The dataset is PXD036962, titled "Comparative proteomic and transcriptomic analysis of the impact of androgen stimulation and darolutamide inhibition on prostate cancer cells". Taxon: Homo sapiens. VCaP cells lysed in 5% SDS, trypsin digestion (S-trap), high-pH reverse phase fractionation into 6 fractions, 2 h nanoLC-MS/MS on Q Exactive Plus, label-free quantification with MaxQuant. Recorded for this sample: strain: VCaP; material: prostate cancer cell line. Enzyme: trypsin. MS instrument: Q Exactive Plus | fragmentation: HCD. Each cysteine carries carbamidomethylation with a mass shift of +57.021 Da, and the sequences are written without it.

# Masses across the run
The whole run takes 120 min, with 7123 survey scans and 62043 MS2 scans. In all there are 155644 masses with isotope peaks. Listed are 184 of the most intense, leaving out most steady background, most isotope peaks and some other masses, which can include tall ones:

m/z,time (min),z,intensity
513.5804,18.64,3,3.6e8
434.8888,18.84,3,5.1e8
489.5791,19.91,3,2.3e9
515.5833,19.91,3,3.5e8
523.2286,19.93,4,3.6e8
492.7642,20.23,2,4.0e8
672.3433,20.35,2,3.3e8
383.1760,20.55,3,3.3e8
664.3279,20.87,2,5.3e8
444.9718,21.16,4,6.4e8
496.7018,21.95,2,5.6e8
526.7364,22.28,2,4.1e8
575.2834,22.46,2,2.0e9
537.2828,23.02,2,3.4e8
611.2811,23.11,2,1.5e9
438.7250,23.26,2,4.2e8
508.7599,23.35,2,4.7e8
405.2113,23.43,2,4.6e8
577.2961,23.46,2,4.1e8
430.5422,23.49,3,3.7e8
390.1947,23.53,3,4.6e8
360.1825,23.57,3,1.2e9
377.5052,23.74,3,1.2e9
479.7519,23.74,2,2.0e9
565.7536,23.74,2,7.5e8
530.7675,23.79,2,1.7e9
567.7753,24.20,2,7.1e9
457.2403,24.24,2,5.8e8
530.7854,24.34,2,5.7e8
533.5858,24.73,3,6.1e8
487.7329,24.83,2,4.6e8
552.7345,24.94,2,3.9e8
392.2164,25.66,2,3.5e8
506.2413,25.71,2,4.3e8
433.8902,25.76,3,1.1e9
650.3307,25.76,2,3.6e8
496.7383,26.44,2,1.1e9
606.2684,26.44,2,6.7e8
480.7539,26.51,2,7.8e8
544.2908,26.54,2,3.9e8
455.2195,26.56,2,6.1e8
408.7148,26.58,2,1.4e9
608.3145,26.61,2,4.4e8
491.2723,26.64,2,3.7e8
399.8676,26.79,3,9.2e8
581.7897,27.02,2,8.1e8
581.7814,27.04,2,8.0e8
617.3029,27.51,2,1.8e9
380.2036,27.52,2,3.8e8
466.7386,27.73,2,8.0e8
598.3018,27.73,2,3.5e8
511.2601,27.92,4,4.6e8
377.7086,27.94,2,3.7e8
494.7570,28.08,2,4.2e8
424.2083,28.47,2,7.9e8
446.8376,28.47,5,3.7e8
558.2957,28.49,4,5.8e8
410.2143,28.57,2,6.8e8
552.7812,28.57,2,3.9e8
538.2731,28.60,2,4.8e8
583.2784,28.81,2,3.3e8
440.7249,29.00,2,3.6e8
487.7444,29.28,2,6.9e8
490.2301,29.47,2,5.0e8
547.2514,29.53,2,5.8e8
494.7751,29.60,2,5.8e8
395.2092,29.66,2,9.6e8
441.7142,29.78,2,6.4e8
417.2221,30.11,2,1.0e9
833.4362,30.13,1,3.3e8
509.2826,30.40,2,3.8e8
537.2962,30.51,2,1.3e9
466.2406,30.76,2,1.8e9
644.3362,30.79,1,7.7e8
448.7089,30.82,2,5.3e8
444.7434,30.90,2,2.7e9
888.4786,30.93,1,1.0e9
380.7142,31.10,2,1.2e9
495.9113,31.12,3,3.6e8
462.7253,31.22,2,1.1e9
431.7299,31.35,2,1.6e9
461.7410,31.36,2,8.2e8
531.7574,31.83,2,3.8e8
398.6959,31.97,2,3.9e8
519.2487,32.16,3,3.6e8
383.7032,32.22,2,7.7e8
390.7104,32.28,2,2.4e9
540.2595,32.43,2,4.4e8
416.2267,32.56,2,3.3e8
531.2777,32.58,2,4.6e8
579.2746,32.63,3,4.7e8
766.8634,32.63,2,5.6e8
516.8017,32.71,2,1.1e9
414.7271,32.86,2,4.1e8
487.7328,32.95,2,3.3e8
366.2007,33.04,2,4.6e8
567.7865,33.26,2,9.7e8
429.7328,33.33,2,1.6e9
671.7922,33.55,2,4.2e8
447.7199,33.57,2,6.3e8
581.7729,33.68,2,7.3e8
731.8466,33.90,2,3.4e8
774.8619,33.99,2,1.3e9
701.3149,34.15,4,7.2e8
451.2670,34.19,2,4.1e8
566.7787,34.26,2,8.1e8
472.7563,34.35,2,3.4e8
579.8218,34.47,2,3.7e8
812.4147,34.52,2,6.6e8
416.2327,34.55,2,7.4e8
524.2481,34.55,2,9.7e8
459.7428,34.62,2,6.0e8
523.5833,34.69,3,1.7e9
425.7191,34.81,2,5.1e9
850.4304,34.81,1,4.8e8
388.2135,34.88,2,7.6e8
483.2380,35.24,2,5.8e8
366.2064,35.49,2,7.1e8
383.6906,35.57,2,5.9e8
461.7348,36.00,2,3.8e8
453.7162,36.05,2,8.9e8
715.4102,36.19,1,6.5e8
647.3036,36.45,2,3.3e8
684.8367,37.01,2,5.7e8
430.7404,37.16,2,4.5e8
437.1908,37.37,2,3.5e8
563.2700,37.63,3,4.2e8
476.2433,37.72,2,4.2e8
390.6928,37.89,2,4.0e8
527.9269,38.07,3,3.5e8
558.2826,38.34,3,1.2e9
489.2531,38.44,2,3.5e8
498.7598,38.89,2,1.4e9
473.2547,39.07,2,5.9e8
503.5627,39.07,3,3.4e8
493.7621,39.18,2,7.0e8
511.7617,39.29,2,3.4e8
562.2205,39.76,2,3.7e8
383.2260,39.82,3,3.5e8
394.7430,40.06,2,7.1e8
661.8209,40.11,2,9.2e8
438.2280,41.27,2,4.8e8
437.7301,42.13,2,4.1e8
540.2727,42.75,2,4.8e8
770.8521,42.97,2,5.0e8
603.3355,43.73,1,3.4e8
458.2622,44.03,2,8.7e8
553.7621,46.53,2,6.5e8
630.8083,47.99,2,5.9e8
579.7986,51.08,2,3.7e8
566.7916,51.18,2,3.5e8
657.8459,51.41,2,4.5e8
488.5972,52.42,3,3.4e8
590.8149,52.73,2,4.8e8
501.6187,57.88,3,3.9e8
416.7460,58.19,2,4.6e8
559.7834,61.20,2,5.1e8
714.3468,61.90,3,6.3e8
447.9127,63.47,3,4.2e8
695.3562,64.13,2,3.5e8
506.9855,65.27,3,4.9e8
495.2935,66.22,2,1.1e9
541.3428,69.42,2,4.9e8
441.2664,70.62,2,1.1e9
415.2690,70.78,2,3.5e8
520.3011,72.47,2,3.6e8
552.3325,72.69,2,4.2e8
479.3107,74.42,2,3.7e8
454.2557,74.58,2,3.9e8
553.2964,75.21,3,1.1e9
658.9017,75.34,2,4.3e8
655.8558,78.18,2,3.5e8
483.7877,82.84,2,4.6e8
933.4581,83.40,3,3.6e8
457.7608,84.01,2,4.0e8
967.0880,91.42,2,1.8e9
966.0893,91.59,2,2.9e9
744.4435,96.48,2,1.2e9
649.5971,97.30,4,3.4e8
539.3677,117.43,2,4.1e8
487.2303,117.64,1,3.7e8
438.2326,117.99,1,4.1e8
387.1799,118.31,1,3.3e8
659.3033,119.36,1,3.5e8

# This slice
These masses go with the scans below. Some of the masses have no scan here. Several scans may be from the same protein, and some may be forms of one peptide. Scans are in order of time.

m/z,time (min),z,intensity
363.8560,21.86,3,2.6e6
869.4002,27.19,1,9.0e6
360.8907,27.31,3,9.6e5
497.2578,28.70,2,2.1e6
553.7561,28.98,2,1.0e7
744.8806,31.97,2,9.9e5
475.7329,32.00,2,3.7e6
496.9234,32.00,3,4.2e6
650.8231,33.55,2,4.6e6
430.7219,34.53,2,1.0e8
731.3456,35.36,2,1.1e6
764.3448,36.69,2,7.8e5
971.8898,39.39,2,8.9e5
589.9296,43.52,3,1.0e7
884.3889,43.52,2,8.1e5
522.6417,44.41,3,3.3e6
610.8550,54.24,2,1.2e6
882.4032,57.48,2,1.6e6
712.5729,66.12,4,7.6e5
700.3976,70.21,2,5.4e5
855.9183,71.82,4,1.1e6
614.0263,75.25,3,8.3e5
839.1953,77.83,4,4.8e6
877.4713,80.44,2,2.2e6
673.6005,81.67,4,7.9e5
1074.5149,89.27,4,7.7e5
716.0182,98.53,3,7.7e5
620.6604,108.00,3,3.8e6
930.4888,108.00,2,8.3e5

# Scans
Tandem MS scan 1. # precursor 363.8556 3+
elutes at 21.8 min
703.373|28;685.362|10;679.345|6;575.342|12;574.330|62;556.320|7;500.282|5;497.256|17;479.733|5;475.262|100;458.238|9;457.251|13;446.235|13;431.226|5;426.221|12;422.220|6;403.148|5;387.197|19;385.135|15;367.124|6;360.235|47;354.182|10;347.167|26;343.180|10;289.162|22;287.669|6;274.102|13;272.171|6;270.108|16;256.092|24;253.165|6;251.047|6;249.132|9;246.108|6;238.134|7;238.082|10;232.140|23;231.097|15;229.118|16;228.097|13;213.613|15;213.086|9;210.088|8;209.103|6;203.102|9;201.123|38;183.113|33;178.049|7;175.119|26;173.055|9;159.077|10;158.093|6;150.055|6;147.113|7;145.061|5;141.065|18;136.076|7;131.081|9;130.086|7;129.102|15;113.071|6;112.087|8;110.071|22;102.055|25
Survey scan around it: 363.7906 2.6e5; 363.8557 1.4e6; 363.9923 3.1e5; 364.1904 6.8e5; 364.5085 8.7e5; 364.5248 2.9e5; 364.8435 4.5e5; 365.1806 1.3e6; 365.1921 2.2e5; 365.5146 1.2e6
Peptide call: LDGTEVN[Deamidated]GRK 99%
From: Serine/arginine-rich splicing factor 4 (SRSF4, Q08170)
Peak identities: 102.055: imm. E; 112.087: imm. R-NH3; 129.102: y1-H2O; 130.086: y1-NH3; 147.113: y1; 201.123: a2; 229.118: b2; 238.134: y4^2+; 256.092: internal-DGT-H2O; 274.102: internal-DGT; 287.669: y5^2+; 360.235: y3; 403.148: internal-DGTE; 422.220: y8-H2O^2+; 431.226: y8^2+; 457.251: y4-H2O; 458.238: y4-NH3; 475.262: y4; 479.733: y9-H2O^2+; 574.330: y5; 685.362: y6-H2O; 703.373: y6

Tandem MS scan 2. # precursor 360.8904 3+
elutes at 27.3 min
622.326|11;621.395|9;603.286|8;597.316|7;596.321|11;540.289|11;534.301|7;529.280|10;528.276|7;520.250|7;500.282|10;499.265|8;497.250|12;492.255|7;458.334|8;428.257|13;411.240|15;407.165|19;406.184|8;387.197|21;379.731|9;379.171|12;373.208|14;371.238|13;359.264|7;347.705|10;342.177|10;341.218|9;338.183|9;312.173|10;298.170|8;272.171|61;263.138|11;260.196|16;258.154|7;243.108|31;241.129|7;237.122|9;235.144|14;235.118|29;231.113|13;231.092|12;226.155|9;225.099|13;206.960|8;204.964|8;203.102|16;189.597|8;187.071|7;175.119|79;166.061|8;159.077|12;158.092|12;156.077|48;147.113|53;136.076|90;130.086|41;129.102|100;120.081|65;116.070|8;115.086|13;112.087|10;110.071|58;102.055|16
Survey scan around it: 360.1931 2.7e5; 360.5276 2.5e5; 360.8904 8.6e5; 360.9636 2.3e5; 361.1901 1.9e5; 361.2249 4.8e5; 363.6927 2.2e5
Peptide call: PKPHYVVIK 99%
From: Ral GTPase-activating protein subunit alpha-1 (RALGAPA1, Q6GYQ0)
Peak identities: 110.071: imm. H; 129.102: y1-H2O; 130.086: y1-NH3; 136.076: imm. Y; 147.113: y1; 226.155: b2; 260.196: y2; 359.264: y3; 379.731: y6^2+; 411.240: b7^2+; 428.257: y7^2+; 458.334: y4; 497.250: internal-PHYV; 499.265: internal-HYVV; 596.321: internal-PHYVV; 621.395: y5

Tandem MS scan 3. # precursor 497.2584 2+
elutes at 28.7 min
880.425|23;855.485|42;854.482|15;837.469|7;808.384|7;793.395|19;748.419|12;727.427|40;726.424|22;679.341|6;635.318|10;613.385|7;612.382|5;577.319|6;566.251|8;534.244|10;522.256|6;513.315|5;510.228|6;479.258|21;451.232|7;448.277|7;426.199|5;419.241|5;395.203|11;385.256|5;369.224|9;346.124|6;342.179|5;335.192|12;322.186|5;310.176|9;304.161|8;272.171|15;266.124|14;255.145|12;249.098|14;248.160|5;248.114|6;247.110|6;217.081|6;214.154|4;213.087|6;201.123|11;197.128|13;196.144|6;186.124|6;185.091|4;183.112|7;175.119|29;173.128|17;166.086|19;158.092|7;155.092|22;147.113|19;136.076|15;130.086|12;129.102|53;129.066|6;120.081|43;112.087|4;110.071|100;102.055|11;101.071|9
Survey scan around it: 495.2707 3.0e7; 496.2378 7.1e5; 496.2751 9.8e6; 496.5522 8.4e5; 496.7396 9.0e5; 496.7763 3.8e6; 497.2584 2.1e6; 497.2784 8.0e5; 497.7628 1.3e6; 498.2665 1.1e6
Peptide call: ISSEEISTK 99%
From: Dystonin (DST, Q03001)
Peak identities: 102.055: imm. E; 129.102: y1-H2O; 130.086: y1-NH3; 147.113: y1; 173.128: a2; 183.112: b2-H2O; 201.123: b2; 248.160: y2; 335.192: y3; 448.277: y4; 577.319: y5; 793.395: y7; 880.425: y8

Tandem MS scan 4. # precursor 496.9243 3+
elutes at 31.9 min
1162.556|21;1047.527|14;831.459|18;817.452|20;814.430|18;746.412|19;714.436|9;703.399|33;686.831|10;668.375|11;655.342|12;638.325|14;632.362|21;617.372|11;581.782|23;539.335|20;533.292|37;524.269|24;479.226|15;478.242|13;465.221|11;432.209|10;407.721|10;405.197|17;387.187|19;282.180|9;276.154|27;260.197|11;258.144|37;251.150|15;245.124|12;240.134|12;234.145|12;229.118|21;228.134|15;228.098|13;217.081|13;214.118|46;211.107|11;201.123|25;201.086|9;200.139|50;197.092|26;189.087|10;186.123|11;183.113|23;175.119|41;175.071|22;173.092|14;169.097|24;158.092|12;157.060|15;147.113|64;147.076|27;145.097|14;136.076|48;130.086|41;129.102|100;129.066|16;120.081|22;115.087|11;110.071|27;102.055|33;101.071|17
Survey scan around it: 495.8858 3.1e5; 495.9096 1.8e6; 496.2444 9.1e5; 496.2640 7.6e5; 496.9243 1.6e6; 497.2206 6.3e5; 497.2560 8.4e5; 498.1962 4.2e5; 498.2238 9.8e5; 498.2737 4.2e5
Peptide call: VNLDSEQAVKEEK 99%
From: DNA polymerase delta subunit 3 (POLD3, Q15054)
Peak identities: 101.071: imm. Q; 102.055: imm. E; 129.102: y1-H2O; 130.086: y1-NH3; 147.113: y1; 186.123: a2; 197.092: b2-NH3; 214.118: b2; 258.144: y2-H2O; 276.154: y2; 387.187: y3-H2O; 405.197: y3; 407.721: y7-NH3^2+; 524.269: y9^2+; 533.292: y4; 581.782: y10^2+; 632.362: y5; 638.325: y11^2+; 686.831: y12-NH3^2+; 703.399: y6; 814.430: y7-NH3; 831.459: y7; 1047.527: y9; 1162.556: y10

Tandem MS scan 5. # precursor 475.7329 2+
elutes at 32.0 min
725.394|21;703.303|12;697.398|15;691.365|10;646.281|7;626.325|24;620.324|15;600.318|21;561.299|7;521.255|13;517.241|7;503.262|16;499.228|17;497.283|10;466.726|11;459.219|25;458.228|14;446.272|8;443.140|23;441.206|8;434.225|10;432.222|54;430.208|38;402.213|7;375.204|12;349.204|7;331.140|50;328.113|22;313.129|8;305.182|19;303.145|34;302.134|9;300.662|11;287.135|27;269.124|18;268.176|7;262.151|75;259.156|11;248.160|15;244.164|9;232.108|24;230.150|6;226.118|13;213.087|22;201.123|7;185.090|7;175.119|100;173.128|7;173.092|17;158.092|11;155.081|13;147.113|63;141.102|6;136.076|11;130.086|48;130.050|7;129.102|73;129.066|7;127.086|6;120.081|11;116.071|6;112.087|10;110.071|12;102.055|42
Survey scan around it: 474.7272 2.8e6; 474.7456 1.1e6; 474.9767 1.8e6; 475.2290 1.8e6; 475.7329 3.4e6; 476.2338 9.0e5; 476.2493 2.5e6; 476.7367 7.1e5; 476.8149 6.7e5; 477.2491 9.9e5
Peptide call: QMKEEGTK 99%
From: Grainyhead-like protein 2 homolog (GRHL2, Q6ISB3)
Peak identities: 102.055: imm. E; 129.102: y1-H2O; 130.086: y1-NH3; 147.113: y1; 230.150: y2-H2O; 232.108: a2; 248.160: y2; 305.182: y3; 434.225: y4; 466.726: precursor-H2O^2+; 499.228: b4-H2O; 517.241: b4; 646.281: b5; 691.365: y6; 703.303: b6

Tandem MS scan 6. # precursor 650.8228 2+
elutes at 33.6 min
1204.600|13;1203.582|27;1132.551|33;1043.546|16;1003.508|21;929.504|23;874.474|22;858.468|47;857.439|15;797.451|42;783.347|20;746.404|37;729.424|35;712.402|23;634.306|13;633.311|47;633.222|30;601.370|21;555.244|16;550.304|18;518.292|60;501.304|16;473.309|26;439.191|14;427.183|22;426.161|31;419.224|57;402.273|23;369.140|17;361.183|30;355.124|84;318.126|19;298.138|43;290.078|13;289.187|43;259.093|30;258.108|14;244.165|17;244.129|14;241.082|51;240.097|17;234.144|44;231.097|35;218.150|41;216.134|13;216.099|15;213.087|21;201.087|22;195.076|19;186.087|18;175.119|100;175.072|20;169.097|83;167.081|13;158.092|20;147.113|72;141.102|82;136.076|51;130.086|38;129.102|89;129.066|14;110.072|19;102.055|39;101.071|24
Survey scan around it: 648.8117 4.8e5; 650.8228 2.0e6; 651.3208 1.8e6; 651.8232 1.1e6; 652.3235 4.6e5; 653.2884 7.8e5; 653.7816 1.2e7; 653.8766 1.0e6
Peptide call: PAEEQLDVGQSK 99%
From: Centromere protein C (CENPC, Q03188)
Peak identities: 101.071: imm. Q; 102.055: imm. E; 129.102: y1-H2O; 130.086: y1-NH3; 141.102: a2; 147.113: y1; 169.097: b2; 216.134: y2-H2O; 234.144: y2; 298.138: b3; 419.224: y4; 427.183: b4; 518.292: y5; 555.244: b5; 633.311: y6; 746.404: y7; 783.347: b7; 857.439: y8-NH3; 874.474: y8; 1003.508: y9; 1132.551: y10; 1203.582: y11

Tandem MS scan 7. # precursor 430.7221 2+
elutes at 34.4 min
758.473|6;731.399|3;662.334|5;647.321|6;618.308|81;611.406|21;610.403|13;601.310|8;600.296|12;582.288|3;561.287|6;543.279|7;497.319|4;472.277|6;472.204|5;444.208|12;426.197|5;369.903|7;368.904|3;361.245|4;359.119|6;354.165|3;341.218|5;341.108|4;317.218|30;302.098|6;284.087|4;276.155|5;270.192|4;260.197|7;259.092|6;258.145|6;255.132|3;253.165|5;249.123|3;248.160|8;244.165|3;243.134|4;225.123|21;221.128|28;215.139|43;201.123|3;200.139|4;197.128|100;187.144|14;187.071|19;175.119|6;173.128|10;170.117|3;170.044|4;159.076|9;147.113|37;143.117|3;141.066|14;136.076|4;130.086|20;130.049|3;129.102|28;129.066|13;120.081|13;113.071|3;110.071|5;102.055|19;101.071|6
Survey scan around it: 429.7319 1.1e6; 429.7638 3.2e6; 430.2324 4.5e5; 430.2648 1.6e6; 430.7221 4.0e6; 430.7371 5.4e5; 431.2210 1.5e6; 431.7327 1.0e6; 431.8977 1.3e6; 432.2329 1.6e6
Peptide call: ELGEDGLK 95%
From: Aldehyde dehydrogenase X, mitochondrial (ALDH1B1, P30837)
Peak identities: 102.055: a1; 129.102: y1-H2O; 130.086: y1-NH3; 147.113: y1; 215.139: a2; 225.123: b2-H2O; 243.134: b2; 260.197: y2; 284.087: internal-GED-H2O; 302.098: internal-GED; 317.218: y3; 359.119: internal-GEDG; 543.279: y5-H2O; 561.287: y5; 600.296: y6-H2O; 618.308: y6; 731.399: y7

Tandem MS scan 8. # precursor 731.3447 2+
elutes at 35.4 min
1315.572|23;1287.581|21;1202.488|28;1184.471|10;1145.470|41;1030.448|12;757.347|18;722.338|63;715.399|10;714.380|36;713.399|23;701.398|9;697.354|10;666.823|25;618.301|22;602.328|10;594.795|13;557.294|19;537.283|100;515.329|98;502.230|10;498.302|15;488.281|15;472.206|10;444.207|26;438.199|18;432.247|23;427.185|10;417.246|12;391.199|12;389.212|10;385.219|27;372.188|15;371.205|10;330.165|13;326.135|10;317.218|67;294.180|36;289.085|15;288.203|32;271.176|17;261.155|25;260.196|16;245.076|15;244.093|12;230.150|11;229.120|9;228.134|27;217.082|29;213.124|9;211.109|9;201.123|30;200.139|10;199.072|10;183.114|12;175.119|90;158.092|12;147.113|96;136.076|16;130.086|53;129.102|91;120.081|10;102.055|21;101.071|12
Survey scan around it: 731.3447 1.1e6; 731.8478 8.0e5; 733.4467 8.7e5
Against scan 7, the neutral mass is about 601.25 Da heavier. Recurring here: scan 7's y1, y2 and y3.
Peptide call: ESGN[Deamidated]GRELGEDGLK 98%
From: Aldehyde dehydrogenase X, mitochondrial (ALDH1B1, P30837)
Peak identities: 102.055: a1; 129.102: y1-H2O; 130.086: y1-NH3; 147.113: y1; 199.072: b2-H2O; 217.082: b2; 245.076: internal-ED; 260.196: y2; 317.218: y3; 432.247: y4; 537.283: y10^2+; 594.795: y11^2+; 666.823: y13^2+; 722.338: precursor-H2O^2+; 1030.448: b10; 1145.470: b11; 1184.471: b12-H2O; 1202.488: b12; 1287.581: a13; 1315.572: b13

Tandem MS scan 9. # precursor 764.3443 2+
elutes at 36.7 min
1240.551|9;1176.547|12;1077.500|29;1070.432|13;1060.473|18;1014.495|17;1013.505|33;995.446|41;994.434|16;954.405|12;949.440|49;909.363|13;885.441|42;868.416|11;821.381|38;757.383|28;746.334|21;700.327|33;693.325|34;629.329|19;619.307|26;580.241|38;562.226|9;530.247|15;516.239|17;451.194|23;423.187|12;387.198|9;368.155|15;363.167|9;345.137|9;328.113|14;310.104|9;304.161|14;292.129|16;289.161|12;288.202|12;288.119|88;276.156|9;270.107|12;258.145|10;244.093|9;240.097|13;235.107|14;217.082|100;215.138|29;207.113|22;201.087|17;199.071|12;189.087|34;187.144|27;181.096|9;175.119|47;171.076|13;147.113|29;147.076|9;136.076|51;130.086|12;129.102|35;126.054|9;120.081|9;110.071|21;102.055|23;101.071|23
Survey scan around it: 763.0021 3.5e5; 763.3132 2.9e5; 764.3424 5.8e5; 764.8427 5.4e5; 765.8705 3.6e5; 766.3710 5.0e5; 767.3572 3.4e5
Peptide call: SEAYQQQIEM[Oxidation]ER 99%
From: Dystonin (DST, Q03001)
Peak identities: 101.071: imm. Q; 102.055: imm. E; 136.076: imm. Y; 175.119: y1; 189.087: a2; 199.071: b2-H2O; 201.087: internal-EA; 207.113: internal-AY-CO; 217.082: b2; 235.107: internal-AY; 270.107: b3-H2O; 288.119: b3; 292.129: internal-YQ; 304.161: y2; 363.167: internal-AYQ; 387.198: y3-CH4SO; 451.194: y3; 516.239: y4-CH4SO; 530.247: y8-H2O^2+; 562.226: y4-H2O; 580.241: y4; 629.329: y5-CH4SO; 693.325: y5; 757.383: y6-CH4SO; 821.381: y6; 885.441: y7-CH4SO; 949.440: y7; 1013.505: y8-CH4SO; 1060.473: b9-NH3; 1077.500: b9; 1240.551: y9

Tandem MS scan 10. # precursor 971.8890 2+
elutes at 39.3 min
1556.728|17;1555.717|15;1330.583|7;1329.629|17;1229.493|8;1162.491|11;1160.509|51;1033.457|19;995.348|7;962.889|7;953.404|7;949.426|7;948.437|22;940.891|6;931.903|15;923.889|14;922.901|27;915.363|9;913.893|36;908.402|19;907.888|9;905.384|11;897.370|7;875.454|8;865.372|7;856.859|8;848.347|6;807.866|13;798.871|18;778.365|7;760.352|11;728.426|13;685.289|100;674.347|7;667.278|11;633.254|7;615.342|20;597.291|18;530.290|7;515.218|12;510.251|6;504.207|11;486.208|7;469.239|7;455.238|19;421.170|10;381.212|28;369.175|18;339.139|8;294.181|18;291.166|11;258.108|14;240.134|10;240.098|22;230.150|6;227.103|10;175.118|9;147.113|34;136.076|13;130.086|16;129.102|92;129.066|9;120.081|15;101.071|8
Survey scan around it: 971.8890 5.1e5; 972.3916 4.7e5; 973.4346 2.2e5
Peptide call: DDQRST[Phospho]PDSTYSESFK 60%; DDQRS[Phospho]TPDSTYSESFK 40%
The peaks do not settle the modification site.
From: Grainyhead-like protein 2 homolog (GRHL2, Q6ISB3)
Peak identities (top candidate): 101.071: imm. Q; 120.081: imm. F; 129.102: y1-H2O; 130.086: y1-NH3; 136.076: imm. Y; 147.113: y1; 294.181: y2; 381.212: y3; 510.251: y4; 515.218: b4; 597.291: y5; 685.289: b6-H3PO4; 760.352: y6; 807.866: y14-H3PO4^2+; 848.347: y14-NH3^2+; 856.859: y14^2+; 897.370: b8-H3PO4; 922.901: precursor-H3PO4^2+; 948.437: y8; 962.889: precursor-H2O^2+; 995.348: b8; 1160.509: y10; 1330.583: y12-H3PO4

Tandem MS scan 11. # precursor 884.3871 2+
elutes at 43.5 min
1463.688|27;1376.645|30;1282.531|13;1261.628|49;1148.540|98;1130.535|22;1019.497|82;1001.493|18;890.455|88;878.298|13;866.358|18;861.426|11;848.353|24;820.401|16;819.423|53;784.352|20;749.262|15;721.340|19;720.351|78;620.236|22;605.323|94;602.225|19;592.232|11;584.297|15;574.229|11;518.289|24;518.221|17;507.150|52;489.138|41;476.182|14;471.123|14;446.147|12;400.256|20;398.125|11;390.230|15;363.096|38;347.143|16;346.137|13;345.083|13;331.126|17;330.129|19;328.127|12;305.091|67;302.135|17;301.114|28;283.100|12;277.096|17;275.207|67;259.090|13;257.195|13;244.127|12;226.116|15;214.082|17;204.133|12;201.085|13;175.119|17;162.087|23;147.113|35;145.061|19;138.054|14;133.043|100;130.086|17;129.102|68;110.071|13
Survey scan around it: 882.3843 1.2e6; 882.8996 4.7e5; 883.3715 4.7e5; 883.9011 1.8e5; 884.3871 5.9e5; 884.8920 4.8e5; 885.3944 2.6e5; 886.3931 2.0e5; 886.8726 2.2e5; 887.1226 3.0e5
Peptide call: SGCSDLEEAVDSGADKK 99%
From: Golgi-specific brefeldin A-resistance guanine nucleotide exchange factor 1 (GBF1, Q92538)
Peak identities: 129.102: y1-H2O; 130.086: y1-NH3; 133.043: imm. C(cam); 145.061: b2; 147.113: y1; 201.085: internal-EA; 244.127: internal-DK; 257.195: y2-H2O; 259.090: internal-EE; 275.207: y2; 277.096: a3; 302.135: internal-VDS; 305.091: b3; 330.129: internal-EEA; 331.126: internal-DSGA; 345.083: internal-CSD-H2O; 363.096: internal-CSD; 390.230: y3; 476.182: internal-CSDL; 489.138: b5-H2O; 507.150: b5; 518.289: y5; 602.225: b6-H2O; 605.323: y6; 620.236: b6; 720.351: y7; 819.423: y8; 890.455: y9; 1001.493: y10-H2O; 1019.497: y10; 1130.535: y11-H2O; 1148.540: y11; 1261.628: y12; 1376.645: y13; 1463.688: y14

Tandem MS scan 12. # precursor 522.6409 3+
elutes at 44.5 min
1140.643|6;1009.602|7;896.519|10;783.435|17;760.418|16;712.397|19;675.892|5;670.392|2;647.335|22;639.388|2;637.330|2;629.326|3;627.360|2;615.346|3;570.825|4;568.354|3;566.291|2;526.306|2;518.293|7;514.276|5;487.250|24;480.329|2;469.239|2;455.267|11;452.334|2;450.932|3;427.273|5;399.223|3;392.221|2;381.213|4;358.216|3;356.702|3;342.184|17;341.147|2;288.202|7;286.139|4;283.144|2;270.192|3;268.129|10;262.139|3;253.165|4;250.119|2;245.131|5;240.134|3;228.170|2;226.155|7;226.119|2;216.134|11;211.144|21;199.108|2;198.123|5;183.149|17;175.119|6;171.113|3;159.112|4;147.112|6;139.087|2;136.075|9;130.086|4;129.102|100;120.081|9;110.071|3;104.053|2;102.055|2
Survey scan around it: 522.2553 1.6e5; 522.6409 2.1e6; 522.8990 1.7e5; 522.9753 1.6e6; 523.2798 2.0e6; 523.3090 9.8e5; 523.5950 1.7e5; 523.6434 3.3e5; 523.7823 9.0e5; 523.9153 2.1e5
Peptide call: SKPLMLIAPKPQDK 99%
From: Activity-dependent neuroprotector homeobox protein (ADNP, Q9H2P0)
Peak identities: 104.053: imm. M; 129.102: y1-H2O; 130.086: y1-NH3; 147.112: y1; 198.123: b2-H2O; 199.108: b2-NH3; 216.134: b2; 262.139: y2; 341.147: internal-PQD; 342.184: internal-PLM; 356.702: y6^2+; 358.216: internal-LML; 392.221: y7^2+; 450.932: y12^3+; 455.267: internal-PLML; 469.239: y4-H2O; 487.250: y4; 566.291: internal-PKPQD; 568.354: internal-PLMLI; 570.825: y10^2+; 615.346: y5; 627.360: y11^2+; 639.388: internal-PLMLIA; 670.392: b6; 675.892: y12^2+; 712.397: y6; 783.435: y7; 896.519: y8; 1009.602: y9; 1140.643: y10

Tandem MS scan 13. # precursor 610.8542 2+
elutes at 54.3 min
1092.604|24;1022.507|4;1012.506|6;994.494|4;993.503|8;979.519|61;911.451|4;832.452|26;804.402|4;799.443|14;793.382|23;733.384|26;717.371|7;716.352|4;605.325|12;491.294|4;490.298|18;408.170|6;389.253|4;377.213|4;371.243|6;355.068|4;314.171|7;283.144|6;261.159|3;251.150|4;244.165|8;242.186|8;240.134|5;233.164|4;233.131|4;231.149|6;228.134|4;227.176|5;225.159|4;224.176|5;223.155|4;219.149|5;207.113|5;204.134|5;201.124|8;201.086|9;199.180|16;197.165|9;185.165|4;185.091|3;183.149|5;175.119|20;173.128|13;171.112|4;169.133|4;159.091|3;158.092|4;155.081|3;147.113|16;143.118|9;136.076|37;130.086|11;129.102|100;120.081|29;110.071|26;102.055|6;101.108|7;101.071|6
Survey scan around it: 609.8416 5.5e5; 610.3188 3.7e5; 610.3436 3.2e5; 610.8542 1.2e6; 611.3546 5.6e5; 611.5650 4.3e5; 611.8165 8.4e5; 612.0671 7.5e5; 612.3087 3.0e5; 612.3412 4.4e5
Peptide call: KLFVQDLTTR 99%
From: Kinesin heavy chain isoform 5C (KIF5C, O60282)
Peak identities: 101.071: imm. Q; 101.108: a1; 120.081: imm. F; 158.092: y1-NH3; 175.119: y1; 224.176: b2-H2O; 225.159: b2-NH3; 242.186: b2; 371.243: b3-H2O; 377.213: y3; 389.253: b3; 490.298: y4; 605.325: y5; 716.352: y6-NH3; 733.384: y6; 832.452: y7; 979.519: y8; 1092.604: y9

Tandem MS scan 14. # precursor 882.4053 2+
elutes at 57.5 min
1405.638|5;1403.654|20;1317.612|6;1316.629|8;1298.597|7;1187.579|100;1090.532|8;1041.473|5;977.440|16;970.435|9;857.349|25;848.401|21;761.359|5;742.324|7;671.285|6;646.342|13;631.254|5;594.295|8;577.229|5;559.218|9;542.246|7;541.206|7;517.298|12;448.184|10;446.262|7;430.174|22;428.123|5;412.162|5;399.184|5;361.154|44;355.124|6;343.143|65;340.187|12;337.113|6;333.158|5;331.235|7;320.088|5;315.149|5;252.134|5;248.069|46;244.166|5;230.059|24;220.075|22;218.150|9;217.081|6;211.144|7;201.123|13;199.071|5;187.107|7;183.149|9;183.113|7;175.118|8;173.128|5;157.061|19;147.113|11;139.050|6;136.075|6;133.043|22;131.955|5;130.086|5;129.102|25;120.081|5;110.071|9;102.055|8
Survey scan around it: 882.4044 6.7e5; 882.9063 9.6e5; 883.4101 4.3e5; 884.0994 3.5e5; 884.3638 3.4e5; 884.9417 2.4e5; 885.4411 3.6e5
Peptide call: CSLSEPLESDEADLAK 99%
From: Centromere protein C (CENPC, Q03188)
Peak identities: 102.055: imm. E; 129.102: y1-H2O; 130.086: y1-NH3; 133.043: a1; 147.113: y1; 183.149: internal-PL-CO; 199.071: internal-SE-H2O; 201.123: y2-NH3; 211.144: internal-PL; 217.081: internal-SE; 218.150: y2; 220.075: a2; 230.059: b2-H2O; 248.069: b2; 331.235: y3; 333.158: a3; 340.187: internal-EPL; 343.143: b3-H2O; 361.154: b3; 430.174: b4-H2O; 446.262: y4; 448.184: b4; 517.298: y5; 542.246: internal-PLESD; 559.218: b5-H2O; 577.229: b5; 594.295: y11^2+; 646.342: y6; 671.285: internal-PLESDE; 761.359: y7; 848.401: y8; 977.440: y9; 1090.532: y10; 1187.579: y11; 1298.597: y12-H2O; 1316.629: y12; 1403.654: y13

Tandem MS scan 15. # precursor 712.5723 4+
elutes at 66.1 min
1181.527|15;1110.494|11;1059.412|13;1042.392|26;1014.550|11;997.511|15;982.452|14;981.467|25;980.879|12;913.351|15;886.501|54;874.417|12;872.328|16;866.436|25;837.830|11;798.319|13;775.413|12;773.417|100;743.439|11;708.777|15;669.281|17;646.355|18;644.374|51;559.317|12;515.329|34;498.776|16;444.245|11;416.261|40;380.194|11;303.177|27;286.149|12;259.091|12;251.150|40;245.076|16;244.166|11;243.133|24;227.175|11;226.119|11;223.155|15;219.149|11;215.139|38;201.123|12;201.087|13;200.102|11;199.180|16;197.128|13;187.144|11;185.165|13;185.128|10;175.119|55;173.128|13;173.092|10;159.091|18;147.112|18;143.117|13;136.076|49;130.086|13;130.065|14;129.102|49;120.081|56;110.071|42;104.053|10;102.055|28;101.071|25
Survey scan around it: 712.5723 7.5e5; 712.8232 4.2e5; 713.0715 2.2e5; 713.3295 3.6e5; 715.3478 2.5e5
Peptide call: no peptide assigned

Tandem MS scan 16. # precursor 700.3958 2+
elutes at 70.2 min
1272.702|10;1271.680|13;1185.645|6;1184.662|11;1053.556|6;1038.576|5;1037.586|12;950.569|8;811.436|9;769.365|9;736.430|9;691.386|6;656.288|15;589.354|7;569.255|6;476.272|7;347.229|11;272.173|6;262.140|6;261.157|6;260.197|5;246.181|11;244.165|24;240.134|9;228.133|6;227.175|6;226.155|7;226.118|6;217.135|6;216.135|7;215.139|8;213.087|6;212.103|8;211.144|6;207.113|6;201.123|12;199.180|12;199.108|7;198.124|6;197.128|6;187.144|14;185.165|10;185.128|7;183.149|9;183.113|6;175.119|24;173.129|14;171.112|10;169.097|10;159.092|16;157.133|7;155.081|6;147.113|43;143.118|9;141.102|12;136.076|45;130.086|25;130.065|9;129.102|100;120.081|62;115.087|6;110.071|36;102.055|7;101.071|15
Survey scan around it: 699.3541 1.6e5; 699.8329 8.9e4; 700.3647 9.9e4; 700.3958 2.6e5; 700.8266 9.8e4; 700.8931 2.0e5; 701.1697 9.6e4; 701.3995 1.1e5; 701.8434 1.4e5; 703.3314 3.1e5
Peptide call: KSFSTLFLETVK 99%
From: Centromere protein C (CENPC, Q03188)
Peak identities: 102.055: imm. E; 120.081: imm. F; 129.102: y1-H2O; 130.086: y1-NH3; 147.113: y1; 198.124: b2-H2O; 199.108: b2-NH3; 216.135: b2; 246.181: y2; 347.229: y3; 476.272: y4; 589.354: y5; 691.386: precursor-H2O^2+; 736.430: y6; 811.436: b7; 1037.586: y9; 1053.556: b9; 1184.662: y10; 1271.680: y11

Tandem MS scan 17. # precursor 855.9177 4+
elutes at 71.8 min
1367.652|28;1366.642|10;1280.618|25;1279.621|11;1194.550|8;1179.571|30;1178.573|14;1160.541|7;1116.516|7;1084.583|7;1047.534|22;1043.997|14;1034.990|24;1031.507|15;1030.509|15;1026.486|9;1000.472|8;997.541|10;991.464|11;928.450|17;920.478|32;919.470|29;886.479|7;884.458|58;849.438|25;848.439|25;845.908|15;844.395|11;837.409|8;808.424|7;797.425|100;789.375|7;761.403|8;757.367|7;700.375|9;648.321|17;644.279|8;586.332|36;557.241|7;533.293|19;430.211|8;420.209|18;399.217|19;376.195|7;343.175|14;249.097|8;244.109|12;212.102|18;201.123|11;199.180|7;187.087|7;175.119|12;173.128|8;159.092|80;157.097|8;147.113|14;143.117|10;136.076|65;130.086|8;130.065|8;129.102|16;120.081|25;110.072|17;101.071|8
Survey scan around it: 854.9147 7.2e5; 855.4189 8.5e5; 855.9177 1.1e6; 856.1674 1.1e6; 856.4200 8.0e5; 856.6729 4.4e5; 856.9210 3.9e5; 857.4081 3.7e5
Peptide call: NSFAHSLSPTLEHSSLFSGSYSSLSPNPLNSR 99%
From: Baculoviral IAP repeat-containing protein 2 (BIRC2, Q13490)
Peak identities: 110.072: imm. H; 120.081: imm. F; 136.076: imm. Y; 173.128: internal-SL-CO; 175.119: y1; 201.123: internal-SL; 212.102: internal-PN; 376.195: y3; 399.217: y7^2+; 557.241: b5; 586.332: y5; 644.279: b6; 648.321: b18^3+; 700.375: y6; 757.367: b7; 789.375: b15-H2O^2+; 797.425: y7; 844.395: b8; 845.908: b16-H2O^2+; 884.458: y8; 928.450: b17^2+; 991.464: b19-H2O^2+; 997.541: y9; 1000.472: b19^2+; 1034.990: b20-H2O^2+; 1043.997: b20^2+; 1084.583: y10; 1116.516: b21-H2O^2+; 1160.541: b22-NH3^2+; 1280.618: y24-NH3^2+

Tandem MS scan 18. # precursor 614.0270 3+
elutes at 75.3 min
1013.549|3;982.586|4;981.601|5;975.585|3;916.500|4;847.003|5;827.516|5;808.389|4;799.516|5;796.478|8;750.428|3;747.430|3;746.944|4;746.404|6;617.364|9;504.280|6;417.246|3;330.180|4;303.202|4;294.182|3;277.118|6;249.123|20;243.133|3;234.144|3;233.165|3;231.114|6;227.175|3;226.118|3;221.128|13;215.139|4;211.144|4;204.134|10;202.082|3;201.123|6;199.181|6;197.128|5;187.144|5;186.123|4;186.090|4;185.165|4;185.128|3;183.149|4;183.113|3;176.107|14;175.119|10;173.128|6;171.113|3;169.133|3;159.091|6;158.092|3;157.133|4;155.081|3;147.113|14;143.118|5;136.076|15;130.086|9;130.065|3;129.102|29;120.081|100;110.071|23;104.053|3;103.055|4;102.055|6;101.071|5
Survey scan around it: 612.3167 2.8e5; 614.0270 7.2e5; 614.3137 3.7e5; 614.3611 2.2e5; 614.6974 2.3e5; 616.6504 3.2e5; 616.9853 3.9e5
Peptide call: FTVIRPLPGLELSNVGK 99%
From: General transcription factor II-I repeat domain-containing protein 2A (GTF2IRD2, Q86UP8) (or a close relative)
Peak identities: 102.055: imm. E; 120.081: imm. F; 129.102: y1-H2O; 130.086: y1-NH3; 143.118: internal-GL-CO; 147.113: y1; 155.081: internal-PG; 171.113: internal-GL; 173.128: internal-TV-CO; 183.113: internal-TV-H2O; 183.149: internal-PL-CO; 186.123: y2-H2O; 201.123: internal-TV; 202.082: internal-SN; 204.134: y2; 211.144: internal-PL; 215.139: internal-LE-CO; 221.128: a2; 231.114: b2-H2O; 243.133: internal-LE; 249.123: b2; 303.202: y3; 330.180: b3-H2O; 417.246: y4; 504.280: y5; 617.364: y6; 746.404: y7; 746.944: y14^2+; 796.478: y15^2+; 799.516: a7; 827.516: b7; 847.003: y16^2+; 916.500: y9

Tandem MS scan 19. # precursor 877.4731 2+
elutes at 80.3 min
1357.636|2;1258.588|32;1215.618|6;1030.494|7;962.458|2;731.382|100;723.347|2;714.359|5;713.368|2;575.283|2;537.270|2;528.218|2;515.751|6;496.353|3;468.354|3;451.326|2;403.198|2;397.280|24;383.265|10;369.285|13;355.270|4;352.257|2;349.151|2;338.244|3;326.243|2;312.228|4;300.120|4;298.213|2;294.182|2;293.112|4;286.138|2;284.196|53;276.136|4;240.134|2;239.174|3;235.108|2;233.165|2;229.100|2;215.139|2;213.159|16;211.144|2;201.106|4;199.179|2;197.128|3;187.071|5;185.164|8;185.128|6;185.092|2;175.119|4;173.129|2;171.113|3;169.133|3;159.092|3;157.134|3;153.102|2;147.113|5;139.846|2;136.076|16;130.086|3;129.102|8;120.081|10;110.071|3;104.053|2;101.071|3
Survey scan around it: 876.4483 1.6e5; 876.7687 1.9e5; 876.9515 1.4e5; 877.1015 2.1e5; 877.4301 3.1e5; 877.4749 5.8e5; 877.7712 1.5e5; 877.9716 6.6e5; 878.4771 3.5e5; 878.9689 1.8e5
Peptide call: LVALVPMPSDPPFNTR 99%
From: Grainyhead-like protein 2 homolog (GRHL2, Q6ISB3)
Peak identities: 104.053: imm. M; 120.081: imm. F; 157.134: internal-AL-CO; 169.133: internal-VP-CO; 171.113: internal-VA; 175.119: y1; 185.092: internal-PS; 185.128: internal-AL; 185.164: a2; 197.128: internal-VP; 201.106: internal-PM-CO; 213.159: b2; 229.100: internal-PM; 284.196: b3; 300.120: internal-PSD; 369.285: a4; 383.265: internal-VALV; 397.280: b4; 468.354: a5; 496.353: b5; 515.751: y9^2+; 713.368: y6-H2O; 714.359: y6-NH3; 731.382: y6; 1030.494: y9; 1258.588: y11

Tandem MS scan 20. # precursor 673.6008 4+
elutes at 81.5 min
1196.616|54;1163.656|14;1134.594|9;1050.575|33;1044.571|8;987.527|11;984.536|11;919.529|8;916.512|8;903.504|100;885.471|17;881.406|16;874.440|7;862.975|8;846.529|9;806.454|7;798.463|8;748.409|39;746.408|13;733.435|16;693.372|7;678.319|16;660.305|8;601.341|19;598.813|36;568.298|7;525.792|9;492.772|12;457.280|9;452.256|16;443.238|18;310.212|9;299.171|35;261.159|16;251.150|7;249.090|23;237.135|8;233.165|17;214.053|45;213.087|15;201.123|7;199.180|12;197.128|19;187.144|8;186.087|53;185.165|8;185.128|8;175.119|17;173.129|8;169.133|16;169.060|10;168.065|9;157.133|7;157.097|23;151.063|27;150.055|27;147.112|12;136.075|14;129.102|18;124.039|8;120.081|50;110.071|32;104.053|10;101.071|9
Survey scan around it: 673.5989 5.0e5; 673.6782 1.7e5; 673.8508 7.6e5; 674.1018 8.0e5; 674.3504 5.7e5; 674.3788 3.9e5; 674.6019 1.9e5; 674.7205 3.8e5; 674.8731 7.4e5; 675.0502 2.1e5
Peptide call: TM[Oxidation]PDLHSQPVLFIPDVHFANLQR 90%
From: Grainyhead-like protein 2 homolog (GRHL2, Q6ISB3)
Peak identities: 101.071: imm. Q; 104.053: imm. M; 110.071: imm. H; 120.081: imm. F; 175.119: y1; 249.090: b2; 299.171: internal-ANL; 310.212: internal-PVL; 443.238: y7^2+; 457.280: internal-PVLF; 492.772: y8^2+; 598.813: y10^2+; 601.341: y5; 678.319: internal-PDLHSQ; 748.409: y6; 885.471: y7; 984.536: y8; 1196.616: y10

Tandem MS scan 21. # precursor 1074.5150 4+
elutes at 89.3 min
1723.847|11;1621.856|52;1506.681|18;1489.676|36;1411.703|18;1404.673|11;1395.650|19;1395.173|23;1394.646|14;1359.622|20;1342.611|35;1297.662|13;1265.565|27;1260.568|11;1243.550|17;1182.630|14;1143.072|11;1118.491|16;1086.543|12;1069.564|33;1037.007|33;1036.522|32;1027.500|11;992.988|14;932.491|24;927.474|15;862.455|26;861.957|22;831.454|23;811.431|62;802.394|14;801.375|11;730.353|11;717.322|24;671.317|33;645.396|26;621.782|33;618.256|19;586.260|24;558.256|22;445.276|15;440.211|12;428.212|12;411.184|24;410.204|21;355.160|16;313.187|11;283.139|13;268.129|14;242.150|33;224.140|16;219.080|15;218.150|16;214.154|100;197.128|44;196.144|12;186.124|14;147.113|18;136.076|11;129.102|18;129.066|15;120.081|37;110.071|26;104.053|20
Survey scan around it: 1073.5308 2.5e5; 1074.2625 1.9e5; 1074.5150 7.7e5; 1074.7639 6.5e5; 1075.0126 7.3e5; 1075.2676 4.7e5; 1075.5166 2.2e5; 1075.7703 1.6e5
Peptide call: QIADFMASTSHAVFPTSSMNVSMMTPINDLHTADSLNLAK picked at isotope +1 85%; another sequence or form 15%
From: Beta-adducin (ADD2, P35612)
Peak identities: 104.053: imm. M; 110.071: imm. H; 120.081: imm. F; 129.102: y1-H2O; 147.113: y1; 214.154: a2; 218.150: y2; 219.080: internal-SM; 224.140: b2-H2O; 242.150: b2; 313.187: b3; 410.204: b4-H2O; 411.184: b4-NH3; 428.212: b4; 440.211: internal-PIND; 445.276: y4; 558.256: b5-NH3; 586.260: b11-H2O^2+; 618.256: internal-PTSSMN; 621.782: b12-H2O^2+; 645.396: y6; 671.317: b13-H2O^2+; 802.394: b15^2+; 811.431: y15^2+; 831.454: y8; 861.957: y16^2+; 862.455: y16^2+ iso1; 927.474: y17^2+; 932.491: y9; 992.988: y18^2+; 1027.500: y19-H2O^2+; 1036.522: y19^2+; 1069.564: y10; 1143.072: y21^2+; 1182.630: y11; 1243.550: b12-NH3; 1260.568: b12; 1297.662: y12; 1342.611: b13-NH3; 1359.622: b13; 1394.646: y26^2+; 1411.703: y13; 1489.676: b14-NH3; 1506.681: b14; 1621.856: y15

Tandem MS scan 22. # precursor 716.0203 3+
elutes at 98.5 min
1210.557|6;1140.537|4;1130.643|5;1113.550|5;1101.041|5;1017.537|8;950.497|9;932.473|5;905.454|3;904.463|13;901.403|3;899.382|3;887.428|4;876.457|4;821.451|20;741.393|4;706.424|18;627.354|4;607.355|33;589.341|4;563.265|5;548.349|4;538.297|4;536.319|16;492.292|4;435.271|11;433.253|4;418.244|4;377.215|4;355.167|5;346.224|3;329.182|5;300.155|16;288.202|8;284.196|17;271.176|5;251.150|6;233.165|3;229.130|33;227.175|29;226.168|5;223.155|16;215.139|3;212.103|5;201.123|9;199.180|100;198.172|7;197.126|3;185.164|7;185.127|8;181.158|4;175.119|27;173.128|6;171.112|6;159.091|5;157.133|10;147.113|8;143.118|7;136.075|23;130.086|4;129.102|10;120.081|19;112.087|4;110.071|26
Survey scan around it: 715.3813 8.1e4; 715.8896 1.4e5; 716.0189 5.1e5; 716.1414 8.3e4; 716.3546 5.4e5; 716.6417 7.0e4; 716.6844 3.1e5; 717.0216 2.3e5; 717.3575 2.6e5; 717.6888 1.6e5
Peptide call: unassigned

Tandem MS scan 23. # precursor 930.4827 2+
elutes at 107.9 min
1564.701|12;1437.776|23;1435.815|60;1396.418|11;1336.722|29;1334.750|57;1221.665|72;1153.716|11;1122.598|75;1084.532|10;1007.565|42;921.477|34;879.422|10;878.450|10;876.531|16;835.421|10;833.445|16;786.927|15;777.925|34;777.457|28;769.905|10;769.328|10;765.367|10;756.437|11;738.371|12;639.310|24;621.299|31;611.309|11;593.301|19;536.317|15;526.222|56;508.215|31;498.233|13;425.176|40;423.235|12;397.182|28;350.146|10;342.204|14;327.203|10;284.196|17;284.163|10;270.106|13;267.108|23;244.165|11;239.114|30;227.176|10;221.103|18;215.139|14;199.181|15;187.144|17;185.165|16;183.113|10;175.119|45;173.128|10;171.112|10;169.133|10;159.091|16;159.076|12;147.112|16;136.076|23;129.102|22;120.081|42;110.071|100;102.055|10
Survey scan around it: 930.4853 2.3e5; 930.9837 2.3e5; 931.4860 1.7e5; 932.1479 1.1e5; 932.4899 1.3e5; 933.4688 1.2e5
Peptide call: SAEHTLVDMVQLLFTR 90%
From: Golgi-specific brefeldin A-resistance guanine nucleotide exchange factor 1 (GBF1, Q92538)
Peak identities: 102.055: imm. E; 110.071: imm. H; 120.081: imm. F; 159.076: b2; 175.119: y1; 187.144: internal-TL-CO; 199.181: internal-LL-CO; 215.139: internal-TL; 221.103: internal-HT-H2O; 227.176: internal-LL; 239.114: internal-HT; 267.108: internal-EH; 270.106: b3-H2O; 397.182: a4; 423.235: y3; 425.176: b4; 498.233: a5; 508.215: b5-H2O; 526.222: b5; 536.317: y4; 611.309: a6; 621.299: b6-H2O; 639.310: b6; 738.371: b7; 777.457: y6; 777.925: y13-H2O^2+; 786.927: y13^2+; 876.531: y7; 878.450: y15-NH3^2+; 921.477: precursor-H2O^2+; 1007.565: y8; 1122.598: y9; 1221.665: y10; 1334.750: y11; 1435.815: y12

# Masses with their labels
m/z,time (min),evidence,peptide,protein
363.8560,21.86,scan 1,LDGTEVN[Deamidated]GRK,SRSF4
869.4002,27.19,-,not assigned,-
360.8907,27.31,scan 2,PKPHYVVIK,RALGAPA1
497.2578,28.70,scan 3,ISSEEISTK,DST
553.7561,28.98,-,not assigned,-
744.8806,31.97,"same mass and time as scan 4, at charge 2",VNLDSEQAVKEEK,POLD3
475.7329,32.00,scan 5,QMKEEGTK,GRHL2
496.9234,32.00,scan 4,VNLDSEQAVKEEK,POLD3
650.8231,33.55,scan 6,PAEEQLDVGQSK,CENPC
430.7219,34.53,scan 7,ELGEDGLK,ALDH1B1
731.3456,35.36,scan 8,ESGN[Deamidated]GRELGEDGLK,ALDH1B1
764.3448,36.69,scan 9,SEAYQQQIEM[Oxidation]ER,DST
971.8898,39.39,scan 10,DDQRST[Phospho]PDSTYSESFK (site uncertain),GRHL2
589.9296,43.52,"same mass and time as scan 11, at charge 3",SGCSDLEEAVDSGADKK,GBF1
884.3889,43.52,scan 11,SGCSDLEEAVDSGADKK,GBF1
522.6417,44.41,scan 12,SKPLMLIAPKPQDK,ADNP
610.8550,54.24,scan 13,KLFVQDLTTR,KIF5C
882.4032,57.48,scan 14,CSLSEPLESDEADLAK,CENPC
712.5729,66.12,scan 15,not assigned,-
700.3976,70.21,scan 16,KSFSTLFLETVK,CENPC
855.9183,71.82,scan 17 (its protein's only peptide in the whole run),NSFAHSLSPTLEHSSLFSGSYSSLSPNPLNSR,BIRC2 (rests on one peptide)
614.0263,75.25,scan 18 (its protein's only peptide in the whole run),FTVIRPLPGLELSNVGK,GTF2IRD2 (or a close relative) (rests on one peptide)
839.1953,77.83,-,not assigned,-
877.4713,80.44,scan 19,LVALVPMPSDPPFNTR,GRHL2
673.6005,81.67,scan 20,TM[Oxidation]PDLHSQPVLFIPDVHFANLQR,GRHL2
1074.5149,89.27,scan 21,QIADFMASTSHAVFPTSSMNVSMMTPINDLHTADSLNLAK picked at isotope +1,ADD2
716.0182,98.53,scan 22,not assigned,-
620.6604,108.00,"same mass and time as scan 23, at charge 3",SAEHTLVDMVQLLFTR,GBF1
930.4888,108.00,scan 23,SAEHTLVDMVQLLFTR,GBF1

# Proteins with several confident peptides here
- Scans 3 and 9: 2 peptides of Dystonin (DST, Q03001). These scans cover residues 1476-1484 and 6315-6326 of its 7570 residues.
- Scans 5, 10, 19 and 20: 4 peptides of Grainyhead-like protein 2 homolog (GRHL2, Q6ISB3). These scans cover residues 11-26, 206-221, 470-492 and 529-536 of its 625 residues.
- Scans 6, 14 and 16: 3 peptides of Centromere protein C (CENPC, Q03188). These scans cover residues 260-271, 429-440 and 612-627 of its 943 residues.
- Scans 7 and 8: 2 peptides of Aldehyde dehydrogenase X, mitochondrial (ALDH1B1, P30837). These scans cover residues 487-500 of its 517 residues.
- Scans 11 and 23: 2 peptides of Golgi-specific brefeldin A-resistance guanine nucleotide exchange factor 1 (GBF1, Q92538). These scans cover residues 180-195 and 660-676 of its 1860 residues.